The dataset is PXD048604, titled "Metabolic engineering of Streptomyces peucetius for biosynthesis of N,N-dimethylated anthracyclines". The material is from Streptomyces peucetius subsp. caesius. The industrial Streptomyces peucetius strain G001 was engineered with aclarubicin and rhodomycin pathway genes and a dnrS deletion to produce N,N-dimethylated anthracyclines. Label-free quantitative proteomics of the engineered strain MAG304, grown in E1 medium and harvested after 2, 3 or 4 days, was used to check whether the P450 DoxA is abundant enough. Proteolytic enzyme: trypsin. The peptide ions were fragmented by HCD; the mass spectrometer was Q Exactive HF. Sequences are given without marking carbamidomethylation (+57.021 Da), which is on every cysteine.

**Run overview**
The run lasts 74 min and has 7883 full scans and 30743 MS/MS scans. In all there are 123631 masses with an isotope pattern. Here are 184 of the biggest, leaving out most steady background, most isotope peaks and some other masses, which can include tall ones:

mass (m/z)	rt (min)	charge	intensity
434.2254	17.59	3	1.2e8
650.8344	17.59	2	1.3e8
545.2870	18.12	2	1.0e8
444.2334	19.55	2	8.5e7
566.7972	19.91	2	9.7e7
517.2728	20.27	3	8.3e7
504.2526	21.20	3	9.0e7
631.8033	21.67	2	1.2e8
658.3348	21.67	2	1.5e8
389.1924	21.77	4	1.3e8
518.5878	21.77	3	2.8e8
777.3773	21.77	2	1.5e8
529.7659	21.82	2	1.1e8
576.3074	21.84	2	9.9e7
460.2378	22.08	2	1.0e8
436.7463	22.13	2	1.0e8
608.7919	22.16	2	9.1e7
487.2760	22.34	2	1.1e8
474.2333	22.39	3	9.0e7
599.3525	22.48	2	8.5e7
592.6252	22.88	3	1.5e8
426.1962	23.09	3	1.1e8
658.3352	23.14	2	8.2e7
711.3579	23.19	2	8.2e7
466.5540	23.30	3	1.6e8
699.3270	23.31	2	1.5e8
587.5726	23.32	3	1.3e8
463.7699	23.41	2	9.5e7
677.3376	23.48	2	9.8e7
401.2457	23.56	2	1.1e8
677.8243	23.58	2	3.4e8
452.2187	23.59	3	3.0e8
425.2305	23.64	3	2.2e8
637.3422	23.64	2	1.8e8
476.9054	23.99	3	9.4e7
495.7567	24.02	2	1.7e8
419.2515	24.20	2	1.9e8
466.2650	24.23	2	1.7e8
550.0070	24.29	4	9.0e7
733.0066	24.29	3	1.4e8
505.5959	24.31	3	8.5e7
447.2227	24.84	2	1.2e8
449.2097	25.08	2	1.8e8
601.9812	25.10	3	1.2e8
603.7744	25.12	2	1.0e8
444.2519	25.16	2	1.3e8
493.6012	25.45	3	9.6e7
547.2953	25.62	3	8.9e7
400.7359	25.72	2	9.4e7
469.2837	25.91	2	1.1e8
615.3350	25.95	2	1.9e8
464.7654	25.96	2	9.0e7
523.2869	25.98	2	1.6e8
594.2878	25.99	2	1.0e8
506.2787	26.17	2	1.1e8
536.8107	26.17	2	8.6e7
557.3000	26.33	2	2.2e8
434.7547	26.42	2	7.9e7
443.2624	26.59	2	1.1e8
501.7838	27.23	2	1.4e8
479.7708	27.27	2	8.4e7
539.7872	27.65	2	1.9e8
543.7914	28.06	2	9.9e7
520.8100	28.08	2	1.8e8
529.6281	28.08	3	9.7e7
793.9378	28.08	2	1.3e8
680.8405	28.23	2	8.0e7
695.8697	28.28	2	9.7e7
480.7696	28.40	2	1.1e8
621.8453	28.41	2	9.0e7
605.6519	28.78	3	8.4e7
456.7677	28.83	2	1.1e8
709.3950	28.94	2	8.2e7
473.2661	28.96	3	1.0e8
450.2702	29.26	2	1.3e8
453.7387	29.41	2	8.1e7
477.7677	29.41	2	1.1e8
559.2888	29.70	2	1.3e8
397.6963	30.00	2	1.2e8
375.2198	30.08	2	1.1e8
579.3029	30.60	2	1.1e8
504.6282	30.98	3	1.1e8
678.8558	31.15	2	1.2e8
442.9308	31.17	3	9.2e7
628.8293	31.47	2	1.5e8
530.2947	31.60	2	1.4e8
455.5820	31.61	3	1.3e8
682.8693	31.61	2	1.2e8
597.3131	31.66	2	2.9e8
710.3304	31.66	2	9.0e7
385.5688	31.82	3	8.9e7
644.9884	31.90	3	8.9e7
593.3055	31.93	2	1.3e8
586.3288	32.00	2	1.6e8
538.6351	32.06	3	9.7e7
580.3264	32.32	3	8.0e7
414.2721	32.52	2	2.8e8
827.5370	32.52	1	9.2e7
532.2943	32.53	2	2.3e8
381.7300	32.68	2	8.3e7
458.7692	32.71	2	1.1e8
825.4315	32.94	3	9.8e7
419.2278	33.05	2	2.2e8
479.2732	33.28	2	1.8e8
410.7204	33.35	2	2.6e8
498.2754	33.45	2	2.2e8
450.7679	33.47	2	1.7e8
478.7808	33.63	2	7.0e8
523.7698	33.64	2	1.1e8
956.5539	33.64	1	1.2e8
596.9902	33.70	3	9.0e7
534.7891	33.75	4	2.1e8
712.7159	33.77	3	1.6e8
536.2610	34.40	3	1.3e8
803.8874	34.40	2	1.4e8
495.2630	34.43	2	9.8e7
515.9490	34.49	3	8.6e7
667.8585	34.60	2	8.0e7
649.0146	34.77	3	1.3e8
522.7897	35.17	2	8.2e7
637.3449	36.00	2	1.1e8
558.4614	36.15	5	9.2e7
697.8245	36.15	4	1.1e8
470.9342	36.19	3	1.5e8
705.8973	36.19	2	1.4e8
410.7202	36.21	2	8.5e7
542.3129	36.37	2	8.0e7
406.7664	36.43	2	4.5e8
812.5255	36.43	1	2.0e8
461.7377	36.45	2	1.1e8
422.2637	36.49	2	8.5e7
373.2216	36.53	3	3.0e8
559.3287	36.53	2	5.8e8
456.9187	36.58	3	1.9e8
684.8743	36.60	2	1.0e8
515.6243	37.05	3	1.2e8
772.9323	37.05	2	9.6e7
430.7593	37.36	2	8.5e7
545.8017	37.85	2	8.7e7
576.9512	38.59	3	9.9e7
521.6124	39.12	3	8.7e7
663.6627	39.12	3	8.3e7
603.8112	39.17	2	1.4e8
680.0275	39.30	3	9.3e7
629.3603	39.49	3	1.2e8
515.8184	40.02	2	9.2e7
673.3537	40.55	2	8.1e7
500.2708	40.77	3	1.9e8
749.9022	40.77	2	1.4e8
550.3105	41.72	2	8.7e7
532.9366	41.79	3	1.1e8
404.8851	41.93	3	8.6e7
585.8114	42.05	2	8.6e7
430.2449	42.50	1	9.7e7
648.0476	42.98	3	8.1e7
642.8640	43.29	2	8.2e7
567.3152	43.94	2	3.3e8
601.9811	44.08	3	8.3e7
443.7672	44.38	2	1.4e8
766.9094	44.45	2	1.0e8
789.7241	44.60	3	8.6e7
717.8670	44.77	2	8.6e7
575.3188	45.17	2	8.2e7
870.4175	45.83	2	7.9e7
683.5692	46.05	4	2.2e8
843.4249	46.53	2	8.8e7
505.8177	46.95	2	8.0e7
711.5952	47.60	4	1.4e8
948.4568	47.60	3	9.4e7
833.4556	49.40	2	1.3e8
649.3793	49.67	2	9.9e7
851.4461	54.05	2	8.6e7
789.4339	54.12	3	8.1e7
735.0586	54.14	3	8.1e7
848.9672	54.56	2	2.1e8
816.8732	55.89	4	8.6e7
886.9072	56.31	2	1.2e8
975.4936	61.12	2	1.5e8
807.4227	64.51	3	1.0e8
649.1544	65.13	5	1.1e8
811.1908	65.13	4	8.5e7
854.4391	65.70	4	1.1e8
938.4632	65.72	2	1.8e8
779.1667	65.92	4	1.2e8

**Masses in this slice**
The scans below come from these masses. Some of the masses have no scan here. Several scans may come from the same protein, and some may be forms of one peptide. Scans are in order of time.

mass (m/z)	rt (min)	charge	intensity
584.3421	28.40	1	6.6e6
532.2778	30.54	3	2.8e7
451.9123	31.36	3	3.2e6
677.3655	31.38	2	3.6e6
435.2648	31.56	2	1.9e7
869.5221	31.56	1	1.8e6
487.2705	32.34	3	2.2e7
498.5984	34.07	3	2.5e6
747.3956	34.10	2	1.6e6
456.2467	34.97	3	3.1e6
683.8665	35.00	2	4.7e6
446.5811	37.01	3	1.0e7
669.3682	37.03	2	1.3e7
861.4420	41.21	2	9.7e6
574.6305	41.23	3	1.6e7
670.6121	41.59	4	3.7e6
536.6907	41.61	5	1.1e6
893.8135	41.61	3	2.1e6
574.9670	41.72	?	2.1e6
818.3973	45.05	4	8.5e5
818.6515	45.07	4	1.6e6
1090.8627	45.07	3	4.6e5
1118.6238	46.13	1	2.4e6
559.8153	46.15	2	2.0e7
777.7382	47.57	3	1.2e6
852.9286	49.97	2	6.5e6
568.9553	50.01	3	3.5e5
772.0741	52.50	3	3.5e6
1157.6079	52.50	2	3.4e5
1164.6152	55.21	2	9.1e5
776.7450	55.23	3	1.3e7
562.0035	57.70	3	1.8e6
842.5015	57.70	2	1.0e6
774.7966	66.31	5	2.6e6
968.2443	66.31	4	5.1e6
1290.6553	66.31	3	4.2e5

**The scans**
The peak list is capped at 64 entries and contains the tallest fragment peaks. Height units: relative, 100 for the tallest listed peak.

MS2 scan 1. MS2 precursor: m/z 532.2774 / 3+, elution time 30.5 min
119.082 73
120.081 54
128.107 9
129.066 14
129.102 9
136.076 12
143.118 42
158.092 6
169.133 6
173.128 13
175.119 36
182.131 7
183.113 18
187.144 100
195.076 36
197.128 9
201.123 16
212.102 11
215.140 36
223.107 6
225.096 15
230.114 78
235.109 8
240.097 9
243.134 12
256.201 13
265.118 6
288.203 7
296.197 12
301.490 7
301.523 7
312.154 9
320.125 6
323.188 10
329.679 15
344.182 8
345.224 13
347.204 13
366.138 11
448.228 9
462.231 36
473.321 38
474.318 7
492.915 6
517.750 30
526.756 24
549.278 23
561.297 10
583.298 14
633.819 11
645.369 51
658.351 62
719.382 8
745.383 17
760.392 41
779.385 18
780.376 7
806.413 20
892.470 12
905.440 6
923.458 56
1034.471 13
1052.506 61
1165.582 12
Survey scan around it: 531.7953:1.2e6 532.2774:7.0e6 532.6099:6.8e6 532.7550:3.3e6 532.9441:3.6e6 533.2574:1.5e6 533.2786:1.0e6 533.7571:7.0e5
Assigned peaks:
y1 +R	175.119
y3 +AV	345.224
y4 +K	473.321
y6 +GD	645.369
y6(2+)	323.188
y7 +D	760.392
y8 +Y	923.458
y8(2+)	462.231
y9 +E	1052.506
y9(2+)	526.756
y10 +I	1165.582
y10(2+)	583.298
y11(2+) +T	633.819
b2 +TQ	230.114
y1-NH3	158.092
y8-H2O	905.440
y9-H2O(2+)	517.750
b2-H2O	212.102
b3-NH3	312.154
int. VT-CO	173.128
int. VT-H2O	183.113
int. TI-CO	187.144
int. TI-H2O	197.128
int. VT	201.123
int. TI	215.140
int. IE	243.134
int. TIE	344.182
immonium Y	136.076
Candidates, best first:
* TQVTIEYDGDKAVR, 99%
Likely also present: GDFSPVDATR/2 at m/z 532.76, with b3 320.125, y3 347.204, y5 561.297, y6 658.351, y7 745.383

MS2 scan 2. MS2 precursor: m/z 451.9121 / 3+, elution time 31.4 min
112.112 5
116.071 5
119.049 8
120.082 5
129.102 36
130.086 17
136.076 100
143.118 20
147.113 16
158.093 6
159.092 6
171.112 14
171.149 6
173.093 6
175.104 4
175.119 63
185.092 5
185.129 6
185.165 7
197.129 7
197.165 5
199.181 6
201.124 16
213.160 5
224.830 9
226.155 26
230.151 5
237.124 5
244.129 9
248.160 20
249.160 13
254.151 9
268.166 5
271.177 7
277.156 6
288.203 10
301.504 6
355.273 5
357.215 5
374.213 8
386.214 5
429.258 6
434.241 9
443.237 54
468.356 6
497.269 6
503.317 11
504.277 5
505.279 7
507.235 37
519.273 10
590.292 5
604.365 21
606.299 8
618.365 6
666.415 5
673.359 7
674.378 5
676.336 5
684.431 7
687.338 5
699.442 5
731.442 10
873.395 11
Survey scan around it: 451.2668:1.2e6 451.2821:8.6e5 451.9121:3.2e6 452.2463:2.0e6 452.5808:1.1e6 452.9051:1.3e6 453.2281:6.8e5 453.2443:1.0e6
Assigned peaks:
y1 +R	175.119
y5	507.235
b3 +KII	355.273
b4 +I	468.356
b6 +DT	684.431
y1-NH3	158.093
y4-CH4SO	386.214
y5-CH4SO	443.237
y6-CH4SO	606.299
b6-H2O	666.415
immonium Y	136.076
Candidates, best first:
* KIIIDTYGGM(ox)AR, 90%

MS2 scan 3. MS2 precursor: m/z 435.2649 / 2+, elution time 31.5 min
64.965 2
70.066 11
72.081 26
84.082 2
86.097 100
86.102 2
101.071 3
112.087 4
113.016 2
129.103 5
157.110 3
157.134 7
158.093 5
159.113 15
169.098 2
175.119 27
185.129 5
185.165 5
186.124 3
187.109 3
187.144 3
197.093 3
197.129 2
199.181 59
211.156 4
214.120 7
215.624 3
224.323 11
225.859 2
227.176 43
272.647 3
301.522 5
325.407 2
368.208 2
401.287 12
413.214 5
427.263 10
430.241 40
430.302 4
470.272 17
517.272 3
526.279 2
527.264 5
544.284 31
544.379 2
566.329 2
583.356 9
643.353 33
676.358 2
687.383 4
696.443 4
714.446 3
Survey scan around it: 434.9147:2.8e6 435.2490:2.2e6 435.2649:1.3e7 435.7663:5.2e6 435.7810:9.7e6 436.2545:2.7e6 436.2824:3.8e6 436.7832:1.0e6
Assigned peaks:
y1 +R	175.119
y4 +PTG	430.241
y4(2+)	215.624
y5 +N	544.284
y5(2+)	272.647
y6 +V	643.353
b2 +LL	227.176
y1-H2O	157.110
y1-NH3	158.093
y4-NH3	413.214
y5-H2O	526.279
a2	199.181
int. VN-CO	186.124
int. VN	214.120
immonium P	70.066
immonium V	72.081
immonium L/I	86.097
immonium R-NH3	112.087
Candidates, best first:
* LLVNPTGR, 95%

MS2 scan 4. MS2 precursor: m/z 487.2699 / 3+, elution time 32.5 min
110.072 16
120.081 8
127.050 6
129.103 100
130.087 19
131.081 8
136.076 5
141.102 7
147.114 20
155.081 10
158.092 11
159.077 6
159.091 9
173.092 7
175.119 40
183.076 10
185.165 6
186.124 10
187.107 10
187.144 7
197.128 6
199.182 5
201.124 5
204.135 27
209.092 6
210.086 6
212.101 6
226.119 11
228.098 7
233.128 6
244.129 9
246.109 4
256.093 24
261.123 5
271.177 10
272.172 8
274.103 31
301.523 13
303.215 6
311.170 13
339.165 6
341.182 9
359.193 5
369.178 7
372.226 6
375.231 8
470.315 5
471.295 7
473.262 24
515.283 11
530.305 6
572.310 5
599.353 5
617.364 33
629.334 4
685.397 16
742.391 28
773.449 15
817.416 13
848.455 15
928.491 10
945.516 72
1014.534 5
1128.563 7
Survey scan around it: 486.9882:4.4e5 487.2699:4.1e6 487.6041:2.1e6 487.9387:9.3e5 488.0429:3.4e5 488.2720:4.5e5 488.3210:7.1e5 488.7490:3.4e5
Assigned peaks:
y1 +K	147.114
y2 +G	204.135
y5 +RPD	572.310
y6 +L	685.397
y8 +PY	945.516
y8(2+)	473.262
b2 +KN(deam)	244.129
b5 +GTI	515.283
y1-H2O	129.103
y1-NH3	130.087
y2-H2O	186.124
y2-NH3	187.107
y8-NH3	928.491
b2-H2O	226.119
int. N(deam)GT-H2O	256.093
int. N(deam)GT	274.103
int. PYLRPD	742.391
immonium Y	136.076
Candidates, best first:
* KN(deam)GTIPYLRPDGK, 98%

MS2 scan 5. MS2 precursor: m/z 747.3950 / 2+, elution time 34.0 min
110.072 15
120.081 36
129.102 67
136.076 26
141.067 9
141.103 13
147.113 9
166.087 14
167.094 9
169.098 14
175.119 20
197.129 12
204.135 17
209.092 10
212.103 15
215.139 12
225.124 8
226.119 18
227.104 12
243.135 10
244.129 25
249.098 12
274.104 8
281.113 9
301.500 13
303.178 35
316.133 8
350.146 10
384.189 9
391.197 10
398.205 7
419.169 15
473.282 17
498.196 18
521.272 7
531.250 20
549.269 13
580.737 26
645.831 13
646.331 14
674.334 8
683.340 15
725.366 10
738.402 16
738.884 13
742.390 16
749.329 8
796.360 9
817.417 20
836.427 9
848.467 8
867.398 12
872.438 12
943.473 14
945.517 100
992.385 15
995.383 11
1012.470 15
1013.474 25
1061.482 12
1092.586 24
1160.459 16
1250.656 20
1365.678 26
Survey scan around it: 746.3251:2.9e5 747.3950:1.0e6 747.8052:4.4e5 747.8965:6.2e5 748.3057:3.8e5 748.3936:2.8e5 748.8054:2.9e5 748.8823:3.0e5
Assigned peaks:
y1 +K	147.113
y2 +G	204.135
y7	848.467
y8 +P	945.517
y9 +F	1092.586
y11 +GT	1250.656
y12 +D	1365.678
y12(2+)	683.340
b2 +KD	244.129
b5 +GTF	549.269
b6 +P	646.331
b11(2+)	645.831
b12(2+) +G	674.334
y1-H2O	129.102
y4-H2O	398.205
b2-H2O	226.119
b2-NH3	227.104
b4-H2O	384.189
b5-H2O	531.250
a5	521.272
parent-NH3(2+)	738.884
int. DGT	274.104
int. PYLRPD	742.390
immonium F	120.081
immonium Y	136.076
Candidates, best first:
* KDGTFPYLRPDGK, 99%

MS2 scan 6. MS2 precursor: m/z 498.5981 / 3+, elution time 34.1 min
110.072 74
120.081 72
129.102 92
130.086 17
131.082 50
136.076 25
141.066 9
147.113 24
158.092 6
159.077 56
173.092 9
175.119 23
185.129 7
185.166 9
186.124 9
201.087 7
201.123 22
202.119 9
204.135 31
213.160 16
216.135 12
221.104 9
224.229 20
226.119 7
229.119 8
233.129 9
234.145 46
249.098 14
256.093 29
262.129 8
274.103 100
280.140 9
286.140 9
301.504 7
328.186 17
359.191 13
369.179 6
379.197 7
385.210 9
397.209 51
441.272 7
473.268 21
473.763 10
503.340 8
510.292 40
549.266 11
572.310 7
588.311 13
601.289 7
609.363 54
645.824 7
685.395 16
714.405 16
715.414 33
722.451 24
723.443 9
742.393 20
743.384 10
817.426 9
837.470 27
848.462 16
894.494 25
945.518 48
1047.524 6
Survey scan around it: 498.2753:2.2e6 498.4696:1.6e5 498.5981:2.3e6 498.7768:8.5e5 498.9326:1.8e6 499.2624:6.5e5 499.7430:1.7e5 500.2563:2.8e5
Same neutral mass as scan 5, at another charge and at about the same time. The peaks in common include scan 5's b5, b11(2+), y1, y2, y7 and y8.
Assigned peaks:
y1 +K	147.113
y2 +G	204.135
y5 +RPD	572.310
y6 +L	685.395
y7 +Y	848.462
y8 +P	945.518
y8(2+)	473.268
b5	549.266
b10(2+)	588.311
b11(2+) +D	645.824
y1-H2O	129.102
y1-NH3	130.086
y2-H2O	186.124
b2-H2O	226.119
a2	216.135
int. PYLRPD	742.393
immonium F	120.081
immonium Y	136.076
Candidates, best first:
* KDGTFPYLRPDGK, 99%
Likely also present: TGDIVLYSK/2 at m/z 498.28, with b2 159.077, y2 234.145, b3 274.103, y3 397.209, y4 510.292, y5 609.363, y7 837.470, y8 894.494

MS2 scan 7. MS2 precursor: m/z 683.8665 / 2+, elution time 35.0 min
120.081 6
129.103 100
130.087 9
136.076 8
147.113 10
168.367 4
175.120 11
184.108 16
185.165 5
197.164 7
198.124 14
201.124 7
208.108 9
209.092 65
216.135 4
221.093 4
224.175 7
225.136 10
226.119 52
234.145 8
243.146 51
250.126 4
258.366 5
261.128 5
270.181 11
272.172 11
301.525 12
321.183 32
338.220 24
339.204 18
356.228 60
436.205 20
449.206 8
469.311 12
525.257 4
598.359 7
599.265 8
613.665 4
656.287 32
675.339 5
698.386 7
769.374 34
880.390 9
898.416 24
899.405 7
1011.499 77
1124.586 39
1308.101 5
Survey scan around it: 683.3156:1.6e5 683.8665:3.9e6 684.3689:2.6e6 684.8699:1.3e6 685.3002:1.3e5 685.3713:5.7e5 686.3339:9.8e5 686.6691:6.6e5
Assigned peaks:
y1 +K	147.113
y2 +S	234.145
y4 +DS	436.205
y5 +Y	599.265
y6 +G	656.287
y7 +I	769.374
y8 +E	898.416
y9 +L	1011.499
y10 +I	1124.586
b2 +NK	243.146
b3 +I	356.228
b4 +L	469.311
b5 +E	598.359
y1-H2O	129.103
y1-NH3	130.087
y2-H2O	216.135
y8-H2O	880.390
b2-H2O	225.136
b2-NH3	226.119
b3-H2O	338.220
b3-NH3	339.204
parent-NH3(2+)	675.339
int. GY	221.093
int. IGYD	449.206
immonium Y	136.076
Candidates, best first:
* NKILEIGYDSSK, 99%

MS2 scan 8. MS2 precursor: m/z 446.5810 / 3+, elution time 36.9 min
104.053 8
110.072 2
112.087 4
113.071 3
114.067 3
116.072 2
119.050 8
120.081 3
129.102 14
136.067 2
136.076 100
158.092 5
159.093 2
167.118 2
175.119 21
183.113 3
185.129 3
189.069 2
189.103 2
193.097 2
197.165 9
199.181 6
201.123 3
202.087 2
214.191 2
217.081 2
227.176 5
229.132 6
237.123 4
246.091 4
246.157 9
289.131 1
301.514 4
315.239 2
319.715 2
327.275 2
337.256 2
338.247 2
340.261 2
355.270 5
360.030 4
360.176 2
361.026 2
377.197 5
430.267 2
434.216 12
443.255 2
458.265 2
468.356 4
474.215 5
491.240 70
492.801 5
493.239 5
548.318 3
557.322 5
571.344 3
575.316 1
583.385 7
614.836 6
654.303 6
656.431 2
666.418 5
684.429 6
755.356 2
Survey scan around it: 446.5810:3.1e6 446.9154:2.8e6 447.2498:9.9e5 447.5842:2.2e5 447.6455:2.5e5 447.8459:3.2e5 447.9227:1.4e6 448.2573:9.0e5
Relative to scan 2, the neutral mass is about 15.99 Da lighter. The peaks in common include that scan's b3, b4, b6 and y1. Moved by the same mass: scan 2's y5 to 491.240.
Assigned peaks:
y1 +R	175.119
y2 +A	246.157
y3 +M	377.197
y3(2+)	189.103
y4 +G	434.216
y5 +G	491.240
y6 +Y	654.303
y7 +T	755.356
b3 +KII	355.270
b4 +I	468.356
b5 +D	583.385
b6 +T	684.429
y1-NH3	158.092
y2-NH3	229.132
y3-NH3	360.176
y5-NH3	474.215
b3-H2O	337.256
b3-NH3	338.247
b6-H2O	666.418
a2	214.191
a3	327.275
a6	656.431
int. GM	189.069
int. II-CO	199.181
int. DT	217.081
int. II	227.176
int. GGM	246.091
int. III	340.261
immonium M	104.053
immonium R-NH3	112.087
immonium Y	136.076
Candidates, best first:
* KIIIDTYGGMAR, 99%

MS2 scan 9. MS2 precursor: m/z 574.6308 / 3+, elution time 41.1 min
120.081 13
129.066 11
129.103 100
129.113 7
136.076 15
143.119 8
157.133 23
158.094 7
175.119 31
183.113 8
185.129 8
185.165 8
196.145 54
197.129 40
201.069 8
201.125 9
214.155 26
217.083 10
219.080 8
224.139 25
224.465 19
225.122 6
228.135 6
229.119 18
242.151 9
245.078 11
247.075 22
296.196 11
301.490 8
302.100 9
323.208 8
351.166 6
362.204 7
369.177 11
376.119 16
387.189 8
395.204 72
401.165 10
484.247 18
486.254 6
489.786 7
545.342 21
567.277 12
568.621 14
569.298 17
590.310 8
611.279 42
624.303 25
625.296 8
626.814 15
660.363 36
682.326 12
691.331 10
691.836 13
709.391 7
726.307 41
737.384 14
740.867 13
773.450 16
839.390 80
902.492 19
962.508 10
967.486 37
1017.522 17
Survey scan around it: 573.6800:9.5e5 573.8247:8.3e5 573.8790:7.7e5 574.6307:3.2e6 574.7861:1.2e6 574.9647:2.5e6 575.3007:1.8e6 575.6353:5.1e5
Assigned peaks:
y1 +R	175.119
y3 +GY	395.204
y5 +TD	611.279
y6 +D	726.307
y7 +L	839.390
y8 +K	967.486
y8(2+)	484.247
y10(2+) +GI	569.298
y11(2+) +D	626.814
y12(2+) +E	691.331
y13(2+) +V	740.867
b2 +QL	242.151
y1-NH3	158.094
y12-H2O(2+)	682.326
b2-H2O	224.139
b2-NH3	225.122
b3-H2O	323.208
b5-H2O	567.277
b6-H2O	624.303
b7-H2O	737.384
b9-H2O(2+)	489.786
a2	214.155
parent-H2O(3+)	568.621
int. VE-CO	201.125
int. DT	217.083
int. VE	229.119
int. ED	245.078
int. EDG	302.100
int. VEDG	401.165
immonium R	129.113
immonium Y	136.076
y12(2+) iso1	691.836
Candidates, best first:
* QLVEDGIKLDTDGYR, 99%
Likely also present: MDELDSALVR/2 at m/z 574.79, with b2 247.075, b3 376.119, y5 545.342, y7 773.450, y8 902.492, y9 1017.522

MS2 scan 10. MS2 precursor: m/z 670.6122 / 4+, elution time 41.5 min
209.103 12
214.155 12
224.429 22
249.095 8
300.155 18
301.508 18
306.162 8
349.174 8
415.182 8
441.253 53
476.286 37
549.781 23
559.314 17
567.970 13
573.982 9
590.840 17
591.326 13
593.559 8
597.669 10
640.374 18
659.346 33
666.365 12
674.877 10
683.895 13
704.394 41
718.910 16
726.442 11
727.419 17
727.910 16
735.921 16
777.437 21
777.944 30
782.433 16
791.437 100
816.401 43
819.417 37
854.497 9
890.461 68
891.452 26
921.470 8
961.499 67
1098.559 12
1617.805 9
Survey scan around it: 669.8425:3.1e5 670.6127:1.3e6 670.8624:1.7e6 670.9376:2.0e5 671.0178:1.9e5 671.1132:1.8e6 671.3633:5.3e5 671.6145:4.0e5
Assigned peaks:
y4	476.286
y6 +ID	704.394
y7 +D	819.417
y8 +A	890.461
y9 +A	961.499
y10 +H	1098.559
y10(2+)	549.781
b8(2+)	441.253
b11(2+) +TVV	590.840
b12(2+) +V	640.374
b13(2+) +S	683.895
b14(2+) +S	727.419
b15(2+) +Q	791.437
b19(3+)	659.346
y17-NH3(2+)	891.452
b13-H2O(2+)	674.877
b14-NH3(2+)	718.910
b15-H2O(2+)	782.433
parent-NH3(4+)	666.365
int. HA	209.103
int. ADI	300.155
int. ADID	415.182
Candidates, best first:
* GSRPVRLDTVVVSSQHAADIDLTSR, 90%

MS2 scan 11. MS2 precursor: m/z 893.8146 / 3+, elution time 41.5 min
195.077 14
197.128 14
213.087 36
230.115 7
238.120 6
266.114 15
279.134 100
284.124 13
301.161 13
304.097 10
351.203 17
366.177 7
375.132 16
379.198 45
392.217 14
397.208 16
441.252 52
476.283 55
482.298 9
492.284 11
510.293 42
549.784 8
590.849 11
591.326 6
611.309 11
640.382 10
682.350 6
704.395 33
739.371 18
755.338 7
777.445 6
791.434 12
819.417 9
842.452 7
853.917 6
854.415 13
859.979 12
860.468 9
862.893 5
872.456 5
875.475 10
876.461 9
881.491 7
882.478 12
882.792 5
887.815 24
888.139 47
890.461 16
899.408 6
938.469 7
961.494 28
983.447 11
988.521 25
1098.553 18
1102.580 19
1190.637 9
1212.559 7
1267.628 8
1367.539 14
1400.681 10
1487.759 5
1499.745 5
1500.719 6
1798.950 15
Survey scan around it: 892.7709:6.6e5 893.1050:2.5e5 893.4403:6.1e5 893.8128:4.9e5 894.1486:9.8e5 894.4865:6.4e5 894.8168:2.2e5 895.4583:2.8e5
The same neutral mass as scan 10, in a different charge state and at about the same time. The peaks in common include that scan's b15(2+), y4, y6, y7, y8, y9, y10 and y10(2+).
Assigned peaks:
y4	476.283
y6 +ID	704.395
y7 +D	819.417
y8 +A	890.461
y9 +A	961.494
y10 +H	1098.553
y10(2+)	549.784
y13 +SSQ	1400.681
y14 +V	1499.745
y17 +TVV	1798.950
b3 +GSR	301.161
b8	881.491
b8(2+)	441.252
b11(2+) +TVV	590.849
b12(2+) +V	640.382
b15(2+) +SSQ	791.434
b16(2+) +H	859.979
b19(2+) +AAD	988.521
b21(2+) +ID	1102.580
y8-H2O	872.456
parent-H2O(3+)	887.815
parent-NH3(3+)	888.139
int. PV	197.128
Candidates, best first:
* GSRPVRLDTVVVSSQHAADIDLTSR, 90%

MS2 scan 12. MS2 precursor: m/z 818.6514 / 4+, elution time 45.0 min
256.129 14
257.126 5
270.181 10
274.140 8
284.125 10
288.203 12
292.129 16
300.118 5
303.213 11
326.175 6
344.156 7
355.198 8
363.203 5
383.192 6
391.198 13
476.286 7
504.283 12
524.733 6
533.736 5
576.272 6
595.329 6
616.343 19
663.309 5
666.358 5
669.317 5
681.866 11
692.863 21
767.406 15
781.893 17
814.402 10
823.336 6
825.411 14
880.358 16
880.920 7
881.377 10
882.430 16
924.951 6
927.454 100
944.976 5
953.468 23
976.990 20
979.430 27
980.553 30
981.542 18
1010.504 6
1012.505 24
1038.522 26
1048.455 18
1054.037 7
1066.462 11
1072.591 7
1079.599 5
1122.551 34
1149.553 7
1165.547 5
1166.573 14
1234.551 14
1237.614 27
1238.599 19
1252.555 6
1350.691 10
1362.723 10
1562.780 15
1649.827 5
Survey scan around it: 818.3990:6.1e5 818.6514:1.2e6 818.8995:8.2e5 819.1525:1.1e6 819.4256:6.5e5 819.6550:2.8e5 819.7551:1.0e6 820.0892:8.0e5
Assigned peaks:
y2 +KR	303.213
y4 +YE	595.329
y5 +A	666.358
y6 +T	767.406
y7 +D	882.430
y9 +GV	1038.522
y10 +Q	1166.573
y11 +A	1237.614
y12 +I	1350.691
y14 +PD	1562.780
y14(2+)	781.893
y15 +S	1649.827
y15(2+)	825.411
y17(2+) +AQ	924.951
y18(2+) +G	953.468
b6	576.272
b7 +S	663.309
b8 +C	823.336
b9 +G	880.358
b10 +V	979.430
b11 +S	1066.462
b11(2+)	533.736
b12 +V	1165.547
b13 +S	1252.555
y10-NH3	1149.553
y16-NH3(2+)	880.920
b11-H2O	1048.455
b11-H2O(2+)	524.733
b13-H2O	1234.551
int. SVS-H2O	256.129
int. GAQ	257.126
int. SVS	274.140
int. SPD	300.118
int. GAQS	344.156
Candidates, best first:
* KGFDGASCGVSVSIGAQSPDIAQGVDTAYEKR as its M+1 isotope, 99%

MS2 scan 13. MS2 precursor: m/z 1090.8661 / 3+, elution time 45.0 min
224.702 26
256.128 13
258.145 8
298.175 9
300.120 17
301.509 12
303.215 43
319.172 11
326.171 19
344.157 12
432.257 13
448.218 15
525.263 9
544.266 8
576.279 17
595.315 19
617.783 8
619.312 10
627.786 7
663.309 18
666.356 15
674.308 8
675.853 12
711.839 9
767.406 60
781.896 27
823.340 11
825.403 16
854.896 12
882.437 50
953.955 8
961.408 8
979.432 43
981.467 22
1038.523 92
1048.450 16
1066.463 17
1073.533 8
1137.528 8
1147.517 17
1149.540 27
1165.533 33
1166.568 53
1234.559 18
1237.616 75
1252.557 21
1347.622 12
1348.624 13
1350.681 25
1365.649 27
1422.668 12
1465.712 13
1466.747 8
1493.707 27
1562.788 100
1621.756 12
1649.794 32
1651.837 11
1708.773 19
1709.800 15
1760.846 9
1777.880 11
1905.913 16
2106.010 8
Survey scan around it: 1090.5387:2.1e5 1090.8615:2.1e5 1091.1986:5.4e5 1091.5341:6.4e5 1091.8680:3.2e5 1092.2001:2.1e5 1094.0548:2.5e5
Assigned peaks:
y2 +KR	303.215
y3 +E	432.257
y4 +Y	595.315
y5 +A	666.356
y6 +T	767.406
y7 +D	882.437
y9 +GV	1038.523
y10 +Q	1166.568
y11 +A	1237.616
y11(2+)	619.312
y12 +I	1350.681
y12(2+)	675.853
y13 +D	1465.712
y14 +P	1562.788
y14(2+)	781.896
y15 +S	1649.794
y15(2+)	825.403
y16 +Q	1777.880
y18 +GA	1905.913
y20 +SI	2106.010
b4	448.218
b6 +GA	576.279
b7 +S	663.309
b8 +C	823.340
b10 +GV	979.432
b11 +S	1066.463
b12 +V	1165.533
b13 +S	1252.557
b14 +I	1365.649
b15 +G	1422.668
b15(2+)	711.839
b16 +A	1493.707
b17 +Q	1621.756
b18 +S	1708.773
b18(2+)	854.896
y10-NH3	1149.540
y16-NH3	1760.846
b10-H2O	961.408
b11-H2O	1048.450
b12-H2O	1147.517
b13-H2O	1234.559
b13-H2O(2+)	617.783
b14-H2O	1347.622
b14-NH3	1348.624
a12	1137.528
int. EK	258.145
int. SPD	300.120
int. PDI	326.171
int. GAQS	344.157
int. PDIAQ	525.263
Candidates, best first:
* KGFDGASCGVSVSIGAQSPDIAQGVDTAYEKR, 99%

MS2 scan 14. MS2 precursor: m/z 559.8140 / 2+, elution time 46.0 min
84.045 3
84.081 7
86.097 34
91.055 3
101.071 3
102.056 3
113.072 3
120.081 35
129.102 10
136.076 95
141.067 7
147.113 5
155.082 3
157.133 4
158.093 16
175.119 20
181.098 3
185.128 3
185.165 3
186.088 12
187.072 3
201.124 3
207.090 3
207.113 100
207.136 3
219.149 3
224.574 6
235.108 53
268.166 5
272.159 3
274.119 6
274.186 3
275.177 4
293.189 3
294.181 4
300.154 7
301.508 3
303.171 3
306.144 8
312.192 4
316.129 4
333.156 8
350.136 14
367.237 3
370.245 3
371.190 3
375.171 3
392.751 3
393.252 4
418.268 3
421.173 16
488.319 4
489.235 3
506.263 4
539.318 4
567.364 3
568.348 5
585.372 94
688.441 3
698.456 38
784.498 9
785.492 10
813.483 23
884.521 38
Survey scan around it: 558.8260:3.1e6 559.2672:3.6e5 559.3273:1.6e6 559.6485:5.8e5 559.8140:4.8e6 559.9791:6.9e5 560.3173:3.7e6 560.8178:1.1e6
Assigned peaks:
y1 +R	175.119
y2 +V	274.186
y4 +TL	488.319
y5 +P	585.372
y5(2+)	293.189
y6 +I	698.456
y7 +D	813.483
y8 +A	884.521
b2 +AY	235.108
b3 +A	306.144
b4 +D	421.173
y1-NH3	158.093
y3-NH3	370.245
y5-H2O	567.364
y5-NH3	568.348
a2	207.113
int. AD	187.072
int. IPT-H2O	294.181
int. ADI	300.154
int. IPT	312.192
int. YAD	350.136
immonium L/I	86.097
immonium Y	136.076
Candidates, best first:
* AYADIPTLVR, 99%

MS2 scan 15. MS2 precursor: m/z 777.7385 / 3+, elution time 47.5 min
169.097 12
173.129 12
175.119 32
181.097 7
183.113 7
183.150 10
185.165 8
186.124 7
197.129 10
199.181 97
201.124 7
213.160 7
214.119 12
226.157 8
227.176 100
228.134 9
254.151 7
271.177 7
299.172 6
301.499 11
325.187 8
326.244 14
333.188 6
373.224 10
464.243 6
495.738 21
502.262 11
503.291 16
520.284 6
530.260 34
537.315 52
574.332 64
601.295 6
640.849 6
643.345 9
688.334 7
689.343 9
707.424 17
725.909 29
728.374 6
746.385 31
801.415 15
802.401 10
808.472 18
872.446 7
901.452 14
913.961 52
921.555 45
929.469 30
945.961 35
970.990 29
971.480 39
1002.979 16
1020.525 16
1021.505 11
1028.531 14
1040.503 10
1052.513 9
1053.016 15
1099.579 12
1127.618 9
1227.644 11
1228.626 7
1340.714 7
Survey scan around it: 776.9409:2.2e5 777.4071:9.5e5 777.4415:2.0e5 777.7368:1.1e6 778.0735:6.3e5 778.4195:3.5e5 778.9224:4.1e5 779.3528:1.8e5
Assigned peaks:
y1 +R	175.119
y3 +TG	333.188
y5 +GL	503.291
y6 +A	574.332
y8 +GD	746.385
y10(2+) +PM(ox)	495.738
y19(2+)	945.961
y20(2+) +N	1002.979
y21(2+) +V	1052.513
b2 +LL	227.176
b3 +V	326.244
b10	1127.618
b13 +VGG	1340.714
y8-H2O	728.374
y19-CH4SO(2+)	913.961
y20-CH4SO(2+)	970.990
a2	199.181
int. VGG	214.119
y21(2+) iso1	1053.016
Candidates, best first:
* LLVNPTGRFEVGGPM(ox)GDAGLTGR as its M+1 isotope, 90%

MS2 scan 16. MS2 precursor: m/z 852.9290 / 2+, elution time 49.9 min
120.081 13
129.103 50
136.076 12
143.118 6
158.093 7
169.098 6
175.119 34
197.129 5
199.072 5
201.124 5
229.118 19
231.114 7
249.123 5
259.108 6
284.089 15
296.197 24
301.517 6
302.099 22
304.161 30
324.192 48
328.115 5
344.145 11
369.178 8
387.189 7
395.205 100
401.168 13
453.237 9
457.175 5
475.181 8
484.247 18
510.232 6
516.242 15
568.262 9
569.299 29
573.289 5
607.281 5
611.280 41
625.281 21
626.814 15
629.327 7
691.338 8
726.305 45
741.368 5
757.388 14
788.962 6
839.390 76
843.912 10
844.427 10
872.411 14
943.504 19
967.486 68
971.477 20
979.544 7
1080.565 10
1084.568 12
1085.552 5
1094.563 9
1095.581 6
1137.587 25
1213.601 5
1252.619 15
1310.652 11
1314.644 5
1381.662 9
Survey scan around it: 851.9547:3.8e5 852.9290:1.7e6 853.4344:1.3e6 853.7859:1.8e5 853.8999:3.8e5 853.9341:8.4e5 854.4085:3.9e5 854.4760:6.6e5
Compared with scan 9, the neutral mass is about 17.03 Da lighter. Shared peaks include scan 9's y5, y6, y7, y8, y8(2+), y10(2+), y11(2+) and y12(2+).
Assigned peaks:
y1 +R	175.119
y3 +GY	395.205
y4 +D	510.232
y5 +T	611.280
y6 +D	726.305
y7 +L	839.390
y8 +K	967.486
y8(2+)	484.247
y9 +I	1080.565
y10 +G	1137.587
y10(2+)	569.299
y11 +D	1252.619
y11(2+)	626.814
y12 +E	1381.662
y12(2+)	691.338
b3 +(pyro)-QLV	324.192
b4 +E	453.237
b5 +D	568.262
b6 +G	625.281
b9 +IKL	979.544
b12 +DTD	1310.652
y1-NH3	158.093
a2	197.129
a3	296.197
int. VE-CO	201.124
int. VE	229.118
int. EDG-H2O	284.089
int. EDG	302.099
int. VED	344.145
int. VEDG	401.168
immonium Y	136.076
Candidates, best first:
* (pyro)-QLVEDGIKLDTDGYR, 99%

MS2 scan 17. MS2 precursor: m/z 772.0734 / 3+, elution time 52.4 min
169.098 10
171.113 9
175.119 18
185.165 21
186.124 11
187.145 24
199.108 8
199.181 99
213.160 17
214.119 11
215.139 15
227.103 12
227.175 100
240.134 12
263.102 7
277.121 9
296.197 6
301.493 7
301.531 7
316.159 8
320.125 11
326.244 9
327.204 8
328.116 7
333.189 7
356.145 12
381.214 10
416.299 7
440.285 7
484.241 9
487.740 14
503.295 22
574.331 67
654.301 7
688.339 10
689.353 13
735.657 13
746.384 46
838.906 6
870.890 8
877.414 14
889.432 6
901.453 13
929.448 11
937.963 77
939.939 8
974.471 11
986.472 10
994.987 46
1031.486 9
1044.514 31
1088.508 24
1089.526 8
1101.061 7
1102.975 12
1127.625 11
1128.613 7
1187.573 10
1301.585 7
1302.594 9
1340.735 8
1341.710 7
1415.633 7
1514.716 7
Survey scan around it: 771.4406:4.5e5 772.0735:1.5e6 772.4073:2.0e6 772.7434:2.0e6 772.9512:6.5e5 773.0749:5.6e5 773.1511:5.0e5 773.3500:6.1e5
Relative to scan 3, the neutral mass is about 1444.68 Da heavier. Shared peaks include that scan's b2 and y1. Shifted by that mass, divided by the ion's charge: scan 3's y4(2+) to 937.963 (y19(2+) here), y5(2+) to 994.987 (y20(2+) here).
Assigned peaks:
y1 +R	175.119
y3 +TG	333.189
y5 +GL	503.295
y6 +A	574.331
y7 +D	689.353
y8 +G	746.384
y9 +M	877.414
y10 +P	974.471
y10(2+)	487.740
y11 +G	1031.486
y12 +G	1088.508
y13 +V	1187.573
y17(2+)	838.906
y18(2+) +T	889.432
y19(2+) +P	937.963
y20(2+) +N	994.987
y21(2+) +V	1044.514
y22(2+) +L	1101.061
b2 +LL	227.175
b3 +V	326.244
b4 +N	440.285
b10	1127.625
b13 +VGG	1340.735
y3-NH3	316.159
y19-NH3(2+)	929.448
y20-NH3(2+)	986.472
a2	199.181
int. GL	171.113
int. LV-CO	185.165
int. VN-CO	186.124
int. LT-CO	187.145
int. PT	199.108
int. LV	213.160
int. VN	214.119
int. LT	215.139
int. FE	277.121
int. LVN	327.204
int. PTGRFE	688.339
Candidates, best first:
* LLVNPTGRFEVGGPMGDAGLTGR, 99%

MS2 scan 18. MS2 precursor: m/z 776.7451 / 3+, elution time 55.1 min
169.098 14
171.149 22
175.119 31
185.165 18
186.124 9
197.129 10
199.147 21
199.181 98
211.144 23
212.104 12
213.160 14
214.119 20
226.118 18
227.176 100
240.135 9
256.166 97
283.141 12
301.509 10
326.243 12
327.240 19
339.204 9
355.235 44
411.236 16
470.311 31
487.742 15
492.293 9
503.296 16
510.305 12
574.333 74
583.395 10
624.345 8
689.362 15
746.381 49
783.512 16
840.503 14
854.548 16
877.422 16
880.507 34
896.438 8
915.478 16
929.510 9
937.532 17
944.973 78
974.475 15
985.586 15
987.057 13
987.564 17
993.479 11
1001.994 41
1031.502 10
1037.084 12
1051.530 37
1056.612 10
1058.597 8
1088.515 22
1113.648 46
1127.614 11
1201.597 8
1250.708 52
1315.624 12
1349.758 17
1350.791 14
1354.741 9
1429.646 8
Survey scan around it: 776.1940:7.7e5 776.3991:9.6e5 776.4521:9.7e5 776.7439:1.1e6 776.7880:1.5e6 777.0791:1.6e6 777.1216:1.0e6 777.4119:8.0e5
Relative to scan 3, the neutral mass is about 1458.70 Da heavier. Shared peaks include that scan's b2 and y1. Moved by the same mass, divided by the ion's charge: scan 3's y4(2+) to 944.973 (y19(2+) here), y5(2+) to 1001.994 (y20(2+) here).
Assigned peaks:
y1 +R	175.119
y5	503.296
y6 +A	574.333
y7 +D	689.362
y8 +G	746.381
y9 +M	877.422
y10 +P	974.475
y10(2+)	487.742
y11 +G	1031.502
y12 +G	1088.515
y13 +I	1201.597
y18(2+)	896.438
y19(2+) +P	944.973
y20(2+) +N	1001.994
y21(2+) +V	1051.530
b2 +LL	227.176
b3 +V	326.243
b10	1127.614
b13 +IGG	1354.741
y20-NH3(2+)	993.479
a2	199.181
int. LV-CO	185.165
int. VN-CO	186.124
int. NP	212.104
int. LV	213.160
int. VN	214.119
Candidates, best first:
* LLVNPTGRFEIGGPMGDAGLTGR, 99%

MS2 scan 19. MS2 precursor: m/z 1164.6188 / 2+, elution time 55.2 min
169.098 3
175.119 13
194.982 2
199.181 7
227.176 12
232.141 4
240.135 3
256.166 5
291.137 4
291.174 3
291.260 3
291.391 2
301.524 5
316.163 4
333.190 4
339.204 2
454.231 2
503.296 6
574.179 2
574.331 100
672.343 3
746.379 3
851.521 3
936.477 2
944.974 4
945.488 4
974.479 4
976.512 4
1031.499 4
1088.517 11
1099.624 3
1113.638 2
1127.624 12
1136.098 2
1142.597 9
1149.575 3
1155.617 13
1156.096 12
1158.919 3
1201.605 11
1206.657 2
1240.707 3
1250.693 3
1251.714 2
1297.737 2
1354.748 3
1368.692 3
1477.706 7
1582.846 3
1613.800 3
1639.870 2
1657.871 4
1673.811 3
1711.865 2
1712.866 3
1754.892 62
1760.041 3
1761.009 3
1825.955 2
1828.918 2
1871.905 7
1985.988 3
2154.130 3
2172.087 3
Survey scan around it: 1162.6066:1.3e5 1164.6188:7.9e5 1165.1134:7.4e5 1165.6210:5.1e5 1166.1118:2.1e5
Same neutral mass as scan 18, at another charge and at about the same time. Shared peaks include that scan's y5, y6, y8, y10, y11, y12, y13 and y19(2+).
Assigned peaks:
y1 +R	175.119
y2 +G	232.141
y3 +T	333.190
y5 +GL	503.296
y6 +A	574.331
y8 +GD	746.379
y10 +PM	974.479
y11 +G	1031.499
y12 +G	1088.517
y13 +I	1201.605
y15 +FE	1477.706
y19(2+)	944.974
b2 +LL	227.176
b8	851.521
b10 +FE	1127.624
b11 +I	1240.707
b12 +G	1297.737
b13 +G	1354.748
b15 +PM	1582.846
b16 +G	1639.870
b17 +D	1754.892
b22	2154.130
y3-NH3	316.163
y17-NH3	1673.811
y19-NH3	1871.905
a2	199.181
a10	1099.624
parent-H2O(2+)	1155.617
parent-NH3(2+)	1156.096
Candidates, best first:
* LLVNPTGRFEIGGPMGDAGLTGR, 99%

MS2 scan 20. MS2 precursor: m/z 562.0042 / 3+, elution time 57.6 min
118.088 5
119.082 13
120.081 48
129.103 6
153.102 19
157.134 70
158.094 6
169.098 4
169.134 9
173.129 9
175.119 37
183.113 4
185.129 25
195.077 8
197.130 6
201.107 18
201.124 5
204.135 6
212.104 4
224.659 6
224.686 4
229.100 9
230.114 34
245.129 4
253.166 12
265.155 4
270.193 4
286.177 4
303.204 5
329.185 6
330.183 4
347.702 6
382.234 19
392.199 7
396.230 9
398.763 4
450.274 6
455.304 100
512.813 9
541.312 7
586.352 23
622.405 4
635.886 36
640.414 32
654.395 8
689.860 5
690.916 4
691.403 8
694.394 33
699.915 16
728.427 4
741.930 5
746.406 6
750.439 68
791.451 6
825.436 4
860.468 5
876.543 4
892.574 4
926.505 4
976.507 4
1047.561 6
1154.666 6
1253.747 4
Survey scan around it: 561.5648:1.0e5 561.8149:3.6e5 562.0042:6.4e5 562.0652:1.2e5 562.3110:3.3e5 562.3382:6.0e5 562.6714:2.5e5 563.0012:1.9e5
Assigned peaks:
y1 +R	175.119
y6	640.414
y7(2+) +R	398.763
y8(2+) +L	455.304
y9(2+) +D	512.813
y10(2+) +F	586.352
y11(2+) +V	635.886
y12(2+) +Q	699.915
y13(2+) +T	750.439
b2 +AI	185.129
b3 +T	286.177
y1-NH3	158.094
y2-H2O	270.193
y8-NH3	892.574
y10-NH3	1154.666
y11-NH3	1253.747
y12-H2O(2+)	690.916
y12-NH3(2+)	691.403
y13-NH3(2+)	741.930
a2	157.134
int. PA	169.098
int. TQ-H2O	212.104
int. TQ	230.114
immonium F	120.081
Candidates, best first:
* AITQVFDLRPAAIIR, 99%

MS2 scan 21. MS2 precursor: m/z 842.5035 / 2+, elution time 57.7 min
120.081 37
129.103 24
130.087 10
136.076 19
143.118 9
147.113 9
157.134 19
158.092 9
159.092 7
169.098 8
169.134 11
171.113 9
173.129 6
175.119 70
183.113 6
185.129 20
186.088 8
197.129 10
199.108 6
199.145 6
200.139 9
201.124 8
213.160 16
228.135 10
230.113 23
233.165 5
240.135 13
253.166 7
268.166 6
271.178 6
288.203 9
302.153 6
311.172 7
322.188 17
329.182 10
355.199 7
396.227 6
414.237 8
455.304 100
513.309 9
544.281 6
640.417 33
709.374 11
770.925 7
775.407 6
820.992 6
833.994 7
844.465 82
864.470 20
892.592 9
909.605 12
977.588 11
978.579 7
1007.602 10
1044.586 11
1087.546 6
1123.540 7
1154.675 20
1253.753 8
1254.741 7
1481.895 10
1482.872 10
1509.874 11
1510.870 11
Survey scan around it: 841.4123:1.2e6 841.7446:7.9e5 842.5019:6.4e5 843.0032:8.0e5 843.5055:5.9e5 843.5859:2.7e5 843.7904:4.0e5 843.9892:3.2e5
The same neutral mass as scan 20, at another charge and at about the same time. Shared peaks include that scan's b2, y1, y6 and y8(2+).
Assigned peaks:
y1 +R	175.119
y2 +I	288.203
y6	640.417
y8 +LR	909.605
y8(2+)	455.304
b2 +AI	185.129
b4 +TQ	414.237
b5 +V	513.309
b7 +FD	775.407
b9 +LR	1044.586
b14	1509.874
y1-NH3	158.092
y2-NH3	271.178
y9-NH3	1007.602
y10-NH3	1154.675
y11-NH3	1253.753
b3-H2O	268.166
b4-H2O	396.227
a2	157.134
a14	1481.895
parent-NH3(2+)	833.994
int. PA	169.098
int. QV-CO	200.139
int. QV	228.135
int. TQ	230.113
int. PAA	240.135
int. TQV-H2O	311.172
int. TQV	329.182
immonium F	120.081
b14 iso1	1510.870
Candidates, best first:
* AITQVFDLRPAAIIR, 99%

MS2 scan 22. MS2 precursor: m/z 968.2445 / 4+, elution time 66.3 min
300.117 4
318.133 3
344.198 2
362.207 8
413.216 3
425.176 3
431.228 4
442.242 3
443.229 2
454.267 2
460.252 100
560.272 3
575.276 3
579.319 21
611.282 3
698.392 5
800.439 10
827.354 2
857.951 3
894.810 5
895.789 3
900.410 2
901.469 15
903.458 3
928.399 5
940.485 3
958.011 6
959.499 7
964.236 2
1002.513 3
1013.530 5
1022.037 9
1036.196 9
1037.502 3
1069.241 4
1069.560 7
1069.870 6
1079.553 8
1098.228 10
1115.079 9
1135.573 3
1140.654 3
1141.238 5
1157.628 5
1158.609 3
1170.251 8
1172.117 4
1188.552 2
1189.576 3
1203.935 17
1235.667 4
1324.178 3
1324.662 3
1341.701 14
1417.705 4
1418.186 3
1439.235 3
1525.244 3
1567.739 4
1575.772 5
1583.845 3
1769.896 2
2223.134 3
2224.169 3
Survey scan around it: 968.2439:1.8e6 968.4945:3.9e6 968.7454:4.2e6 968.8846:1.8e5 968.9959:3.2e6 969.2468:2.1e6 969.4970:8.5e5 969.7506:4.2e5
Assigned peaks:
y4	460.252
y5 +D	575.276
y10	1157.628
y10(2+)	579.319
y14(2+)	800.439
y15(2+) +D	857.951
y16(2+) +S	901.469
y17(2+) +I	958.011
y18(2+) +Q	1022.037
y19(2+) +D	1079.553
y20(2+) +A	1115.079
y22(2+) +KI	1235.667
y24(2+) +PD	1341.701
y24(3+)	894.810
y25(3+) +H	940.485
y26(3+) +G	959.499
y27(3+) +E	1002.513
y28(3+) +T	1036.196
y30(3+) +SV	1098.228
y31(3+) +E	1141.238
y32(3+) +S	1170.251
y33(3+) +T	1203.935
b3 +LFT	362.207
b11	1188.552
y4-H2O	442.242
y4-NH3	443.229
y9-NH3	1069.560
y18-NH3(2+)	1013.530
b3-H2O	344.198
b4-H2O	431.228
b5-H2O	560.272
int. TEGH	425.176
int. PDKI	454.267
Candidates, best first:
* LFTSESVTEGHPDKIADQISDTILDALLREDPTSR, 99%

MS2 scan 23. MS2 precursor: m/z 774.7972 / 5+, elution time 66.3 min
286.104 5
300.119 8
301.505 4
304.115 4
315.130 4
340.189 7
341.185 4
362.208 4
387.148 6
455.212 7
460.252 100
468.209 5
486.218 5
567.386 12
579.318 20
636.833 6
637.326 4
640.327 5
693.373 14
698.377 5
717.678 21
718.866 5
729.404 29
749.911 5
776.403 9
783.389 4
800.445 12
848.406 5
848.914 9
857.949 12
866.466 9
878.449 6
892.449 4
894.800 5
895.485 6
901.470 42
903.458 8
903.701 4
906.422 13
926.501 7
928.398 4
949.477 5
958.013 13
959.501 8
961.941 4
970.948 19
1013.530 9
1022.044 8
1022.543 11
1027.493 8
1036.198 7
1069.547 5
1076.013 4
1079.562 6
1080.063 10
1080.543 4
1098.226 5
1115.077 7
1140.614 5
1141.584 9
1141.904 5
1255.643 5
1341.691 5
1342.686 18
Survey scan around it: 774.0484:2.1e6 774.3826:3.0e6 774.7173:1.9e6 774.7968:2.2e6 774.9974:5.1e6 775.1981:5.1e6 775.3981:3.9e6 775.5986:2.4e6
The same neutral mass as scan 22, at another charge and at about the same time. Recurring here: scan 22's y18(2+), y19(2+), y20(2+), y24(2+), y24(3+), y26(3+), y28(3+) and y30(3+).
Assigned peaks:
y4	460.252
y10(2+)	579.318
y11(2+) +D	636.833
y12(2+) +L	693.373
y13(2+) +I	749.911
y14(2+) +T	800.445
y15(2+) +D	857.949
y16(2+) +S	901.470
y17(2+) +I	958.013
y18(2+) +Q	1022.044
y19(2+) +D	1079.562
y20(2+) +A	1115.077
y24(2+)	1341.691
y24(3+)	894.800
y26(3+) +GH	959.501
y28(3+) +TE	1036.198
y30(3+) +SV	1098.226
b3 +LFT	362.208
y9-NH3	1069.547
y10-NH3	1140.614
y11-NH3	1255.643
y16-H2O(2+)	892.449
y18-NH3(2+)	1013.530
b16-NH3(2+)	848.406
int. SES-H2O	286.104
int. SES	304.115
int. ADQ	315.130
int. PDK	341.185
int. PDKIAD	640.327
b16-NH3(2+) iso1	848.914
y18(2+) iso1	1022.543
y19(2+) iso1	1080.063
Candidates, best first:
* LFTSESVTEGHPDKIADQISDTILDALLREDPTSR, 99%

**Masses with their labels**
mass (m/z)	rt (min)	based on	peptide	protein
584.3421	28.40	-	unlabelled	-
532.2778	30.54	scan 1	TQVTIEYDGDKAVR	samII
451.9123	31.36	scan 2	KIIIDTYGGM(ox)AR	samII
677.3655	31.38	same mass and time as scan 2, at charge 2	KIIIDTYGGM(ox)AR	samII
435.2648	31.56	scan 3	LLVNPTGR	samII
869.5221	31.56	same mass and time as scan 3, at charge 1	LLVNPTGR	samII
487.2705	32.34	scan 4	KN(deam)GTIPYLRPDGK	samII
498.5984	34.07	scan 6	KDGTFPYLRPDGK	a variant or close relative of samII
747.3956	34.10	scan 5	KDGTFPYLRPDGK	a variant or close relative of samII
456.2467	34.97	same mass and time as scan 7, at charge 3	NKILEIGYDSSK	samII
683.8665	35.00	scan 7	NKILEIGYDSSK	samII
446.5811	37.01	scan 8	KIIIDTYGGMAR	samII
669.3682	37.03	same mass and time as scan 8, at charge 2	KIIIDTYGGMAR	samII
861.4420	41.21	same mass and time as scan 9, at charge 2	QLVEDGIKLDTDGYR	samII
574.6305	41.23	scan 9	QLVEDGIKLDTDGYR	samII
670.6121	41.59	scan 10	GSRPVRLDTVVVSSQHAADIDLTSR	a variant or close relative of samII
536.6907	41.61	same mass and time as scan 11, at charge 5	GSRPVRLDTVVVSSQHAADIDLTSR	a variant or close relative of samII
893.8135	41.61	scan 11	GSRPVRLDTVVVSSQHAADIDLTSR	a variant or close relative of samII
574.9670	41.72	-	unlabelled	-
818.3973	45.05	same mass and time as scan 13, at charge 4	KGFDGASCGVSVSIGAQSPDIAQGVDTAYEKR	samII
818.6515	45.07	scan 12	KGFDGASCGVSVSIGAQSPDIAQGVDTAYEKR as its M+1 isotope	samII
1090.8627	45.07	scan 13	KGFDGASCGVSVSIGAQSPDIAQGVDTAYEKR	samII
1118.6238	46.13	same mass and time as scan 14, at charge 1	AYADIPTLVR	samII
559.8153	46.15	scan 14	AYADIPTLVR	samII
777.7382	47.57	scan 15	LLVNPTGRFEVGGPM(ox)GDAGLTGR as its M+1 isotope	a variant or close relative of samII
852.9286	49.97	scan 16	(pyro)-QLVEDGIKLDTDGYR	samII
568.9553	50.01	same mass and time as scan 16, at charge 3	(pyro)-QLVEDGIKLDTDGYR	samII
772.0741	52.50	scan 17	LLVNPTGRFEVGGPMGDAGLTGR	a variant or close relative of samII
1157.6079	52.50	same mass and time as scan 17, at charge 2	LLVNPTGRFEVGGPMGDAGLTGR	a variant or close relative of samII
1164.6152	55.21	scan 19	LLVNPTGRFEIGGPMGDAGLTGR	samII
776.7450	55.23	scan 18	LLVNPTGRFEIGGPMGDAGLTGR	samII
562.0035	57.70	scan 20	AITQVFDLRPAAIIR	a variant or close relative of samII
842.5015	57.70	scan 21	AITQVFDLRPAAIIR	a variant or close relative of samII
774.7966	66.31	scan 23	LFTSESVTEGHPDKIADQISDTILDALLREDPTSR	samII
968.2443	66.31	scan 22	LFTSESVTEGHPDKIADQISDTILDALLREDPTSR	samII
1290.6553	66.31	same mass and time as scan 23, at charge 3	LFTSESVTEGHPDKIADQISDTILDALLREDPTSR	samII

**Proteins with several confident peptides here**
- Scans 1, 2, 3, 4, 5, 6, 7, 8, 9, 10, 11, 12, 13, 14, 15, 16, 17, 18, 19, 20, 21, 22 and 23: 14 peptides of S-adenosylmethionine synthase (samII, Q05H71) or of its close relatives.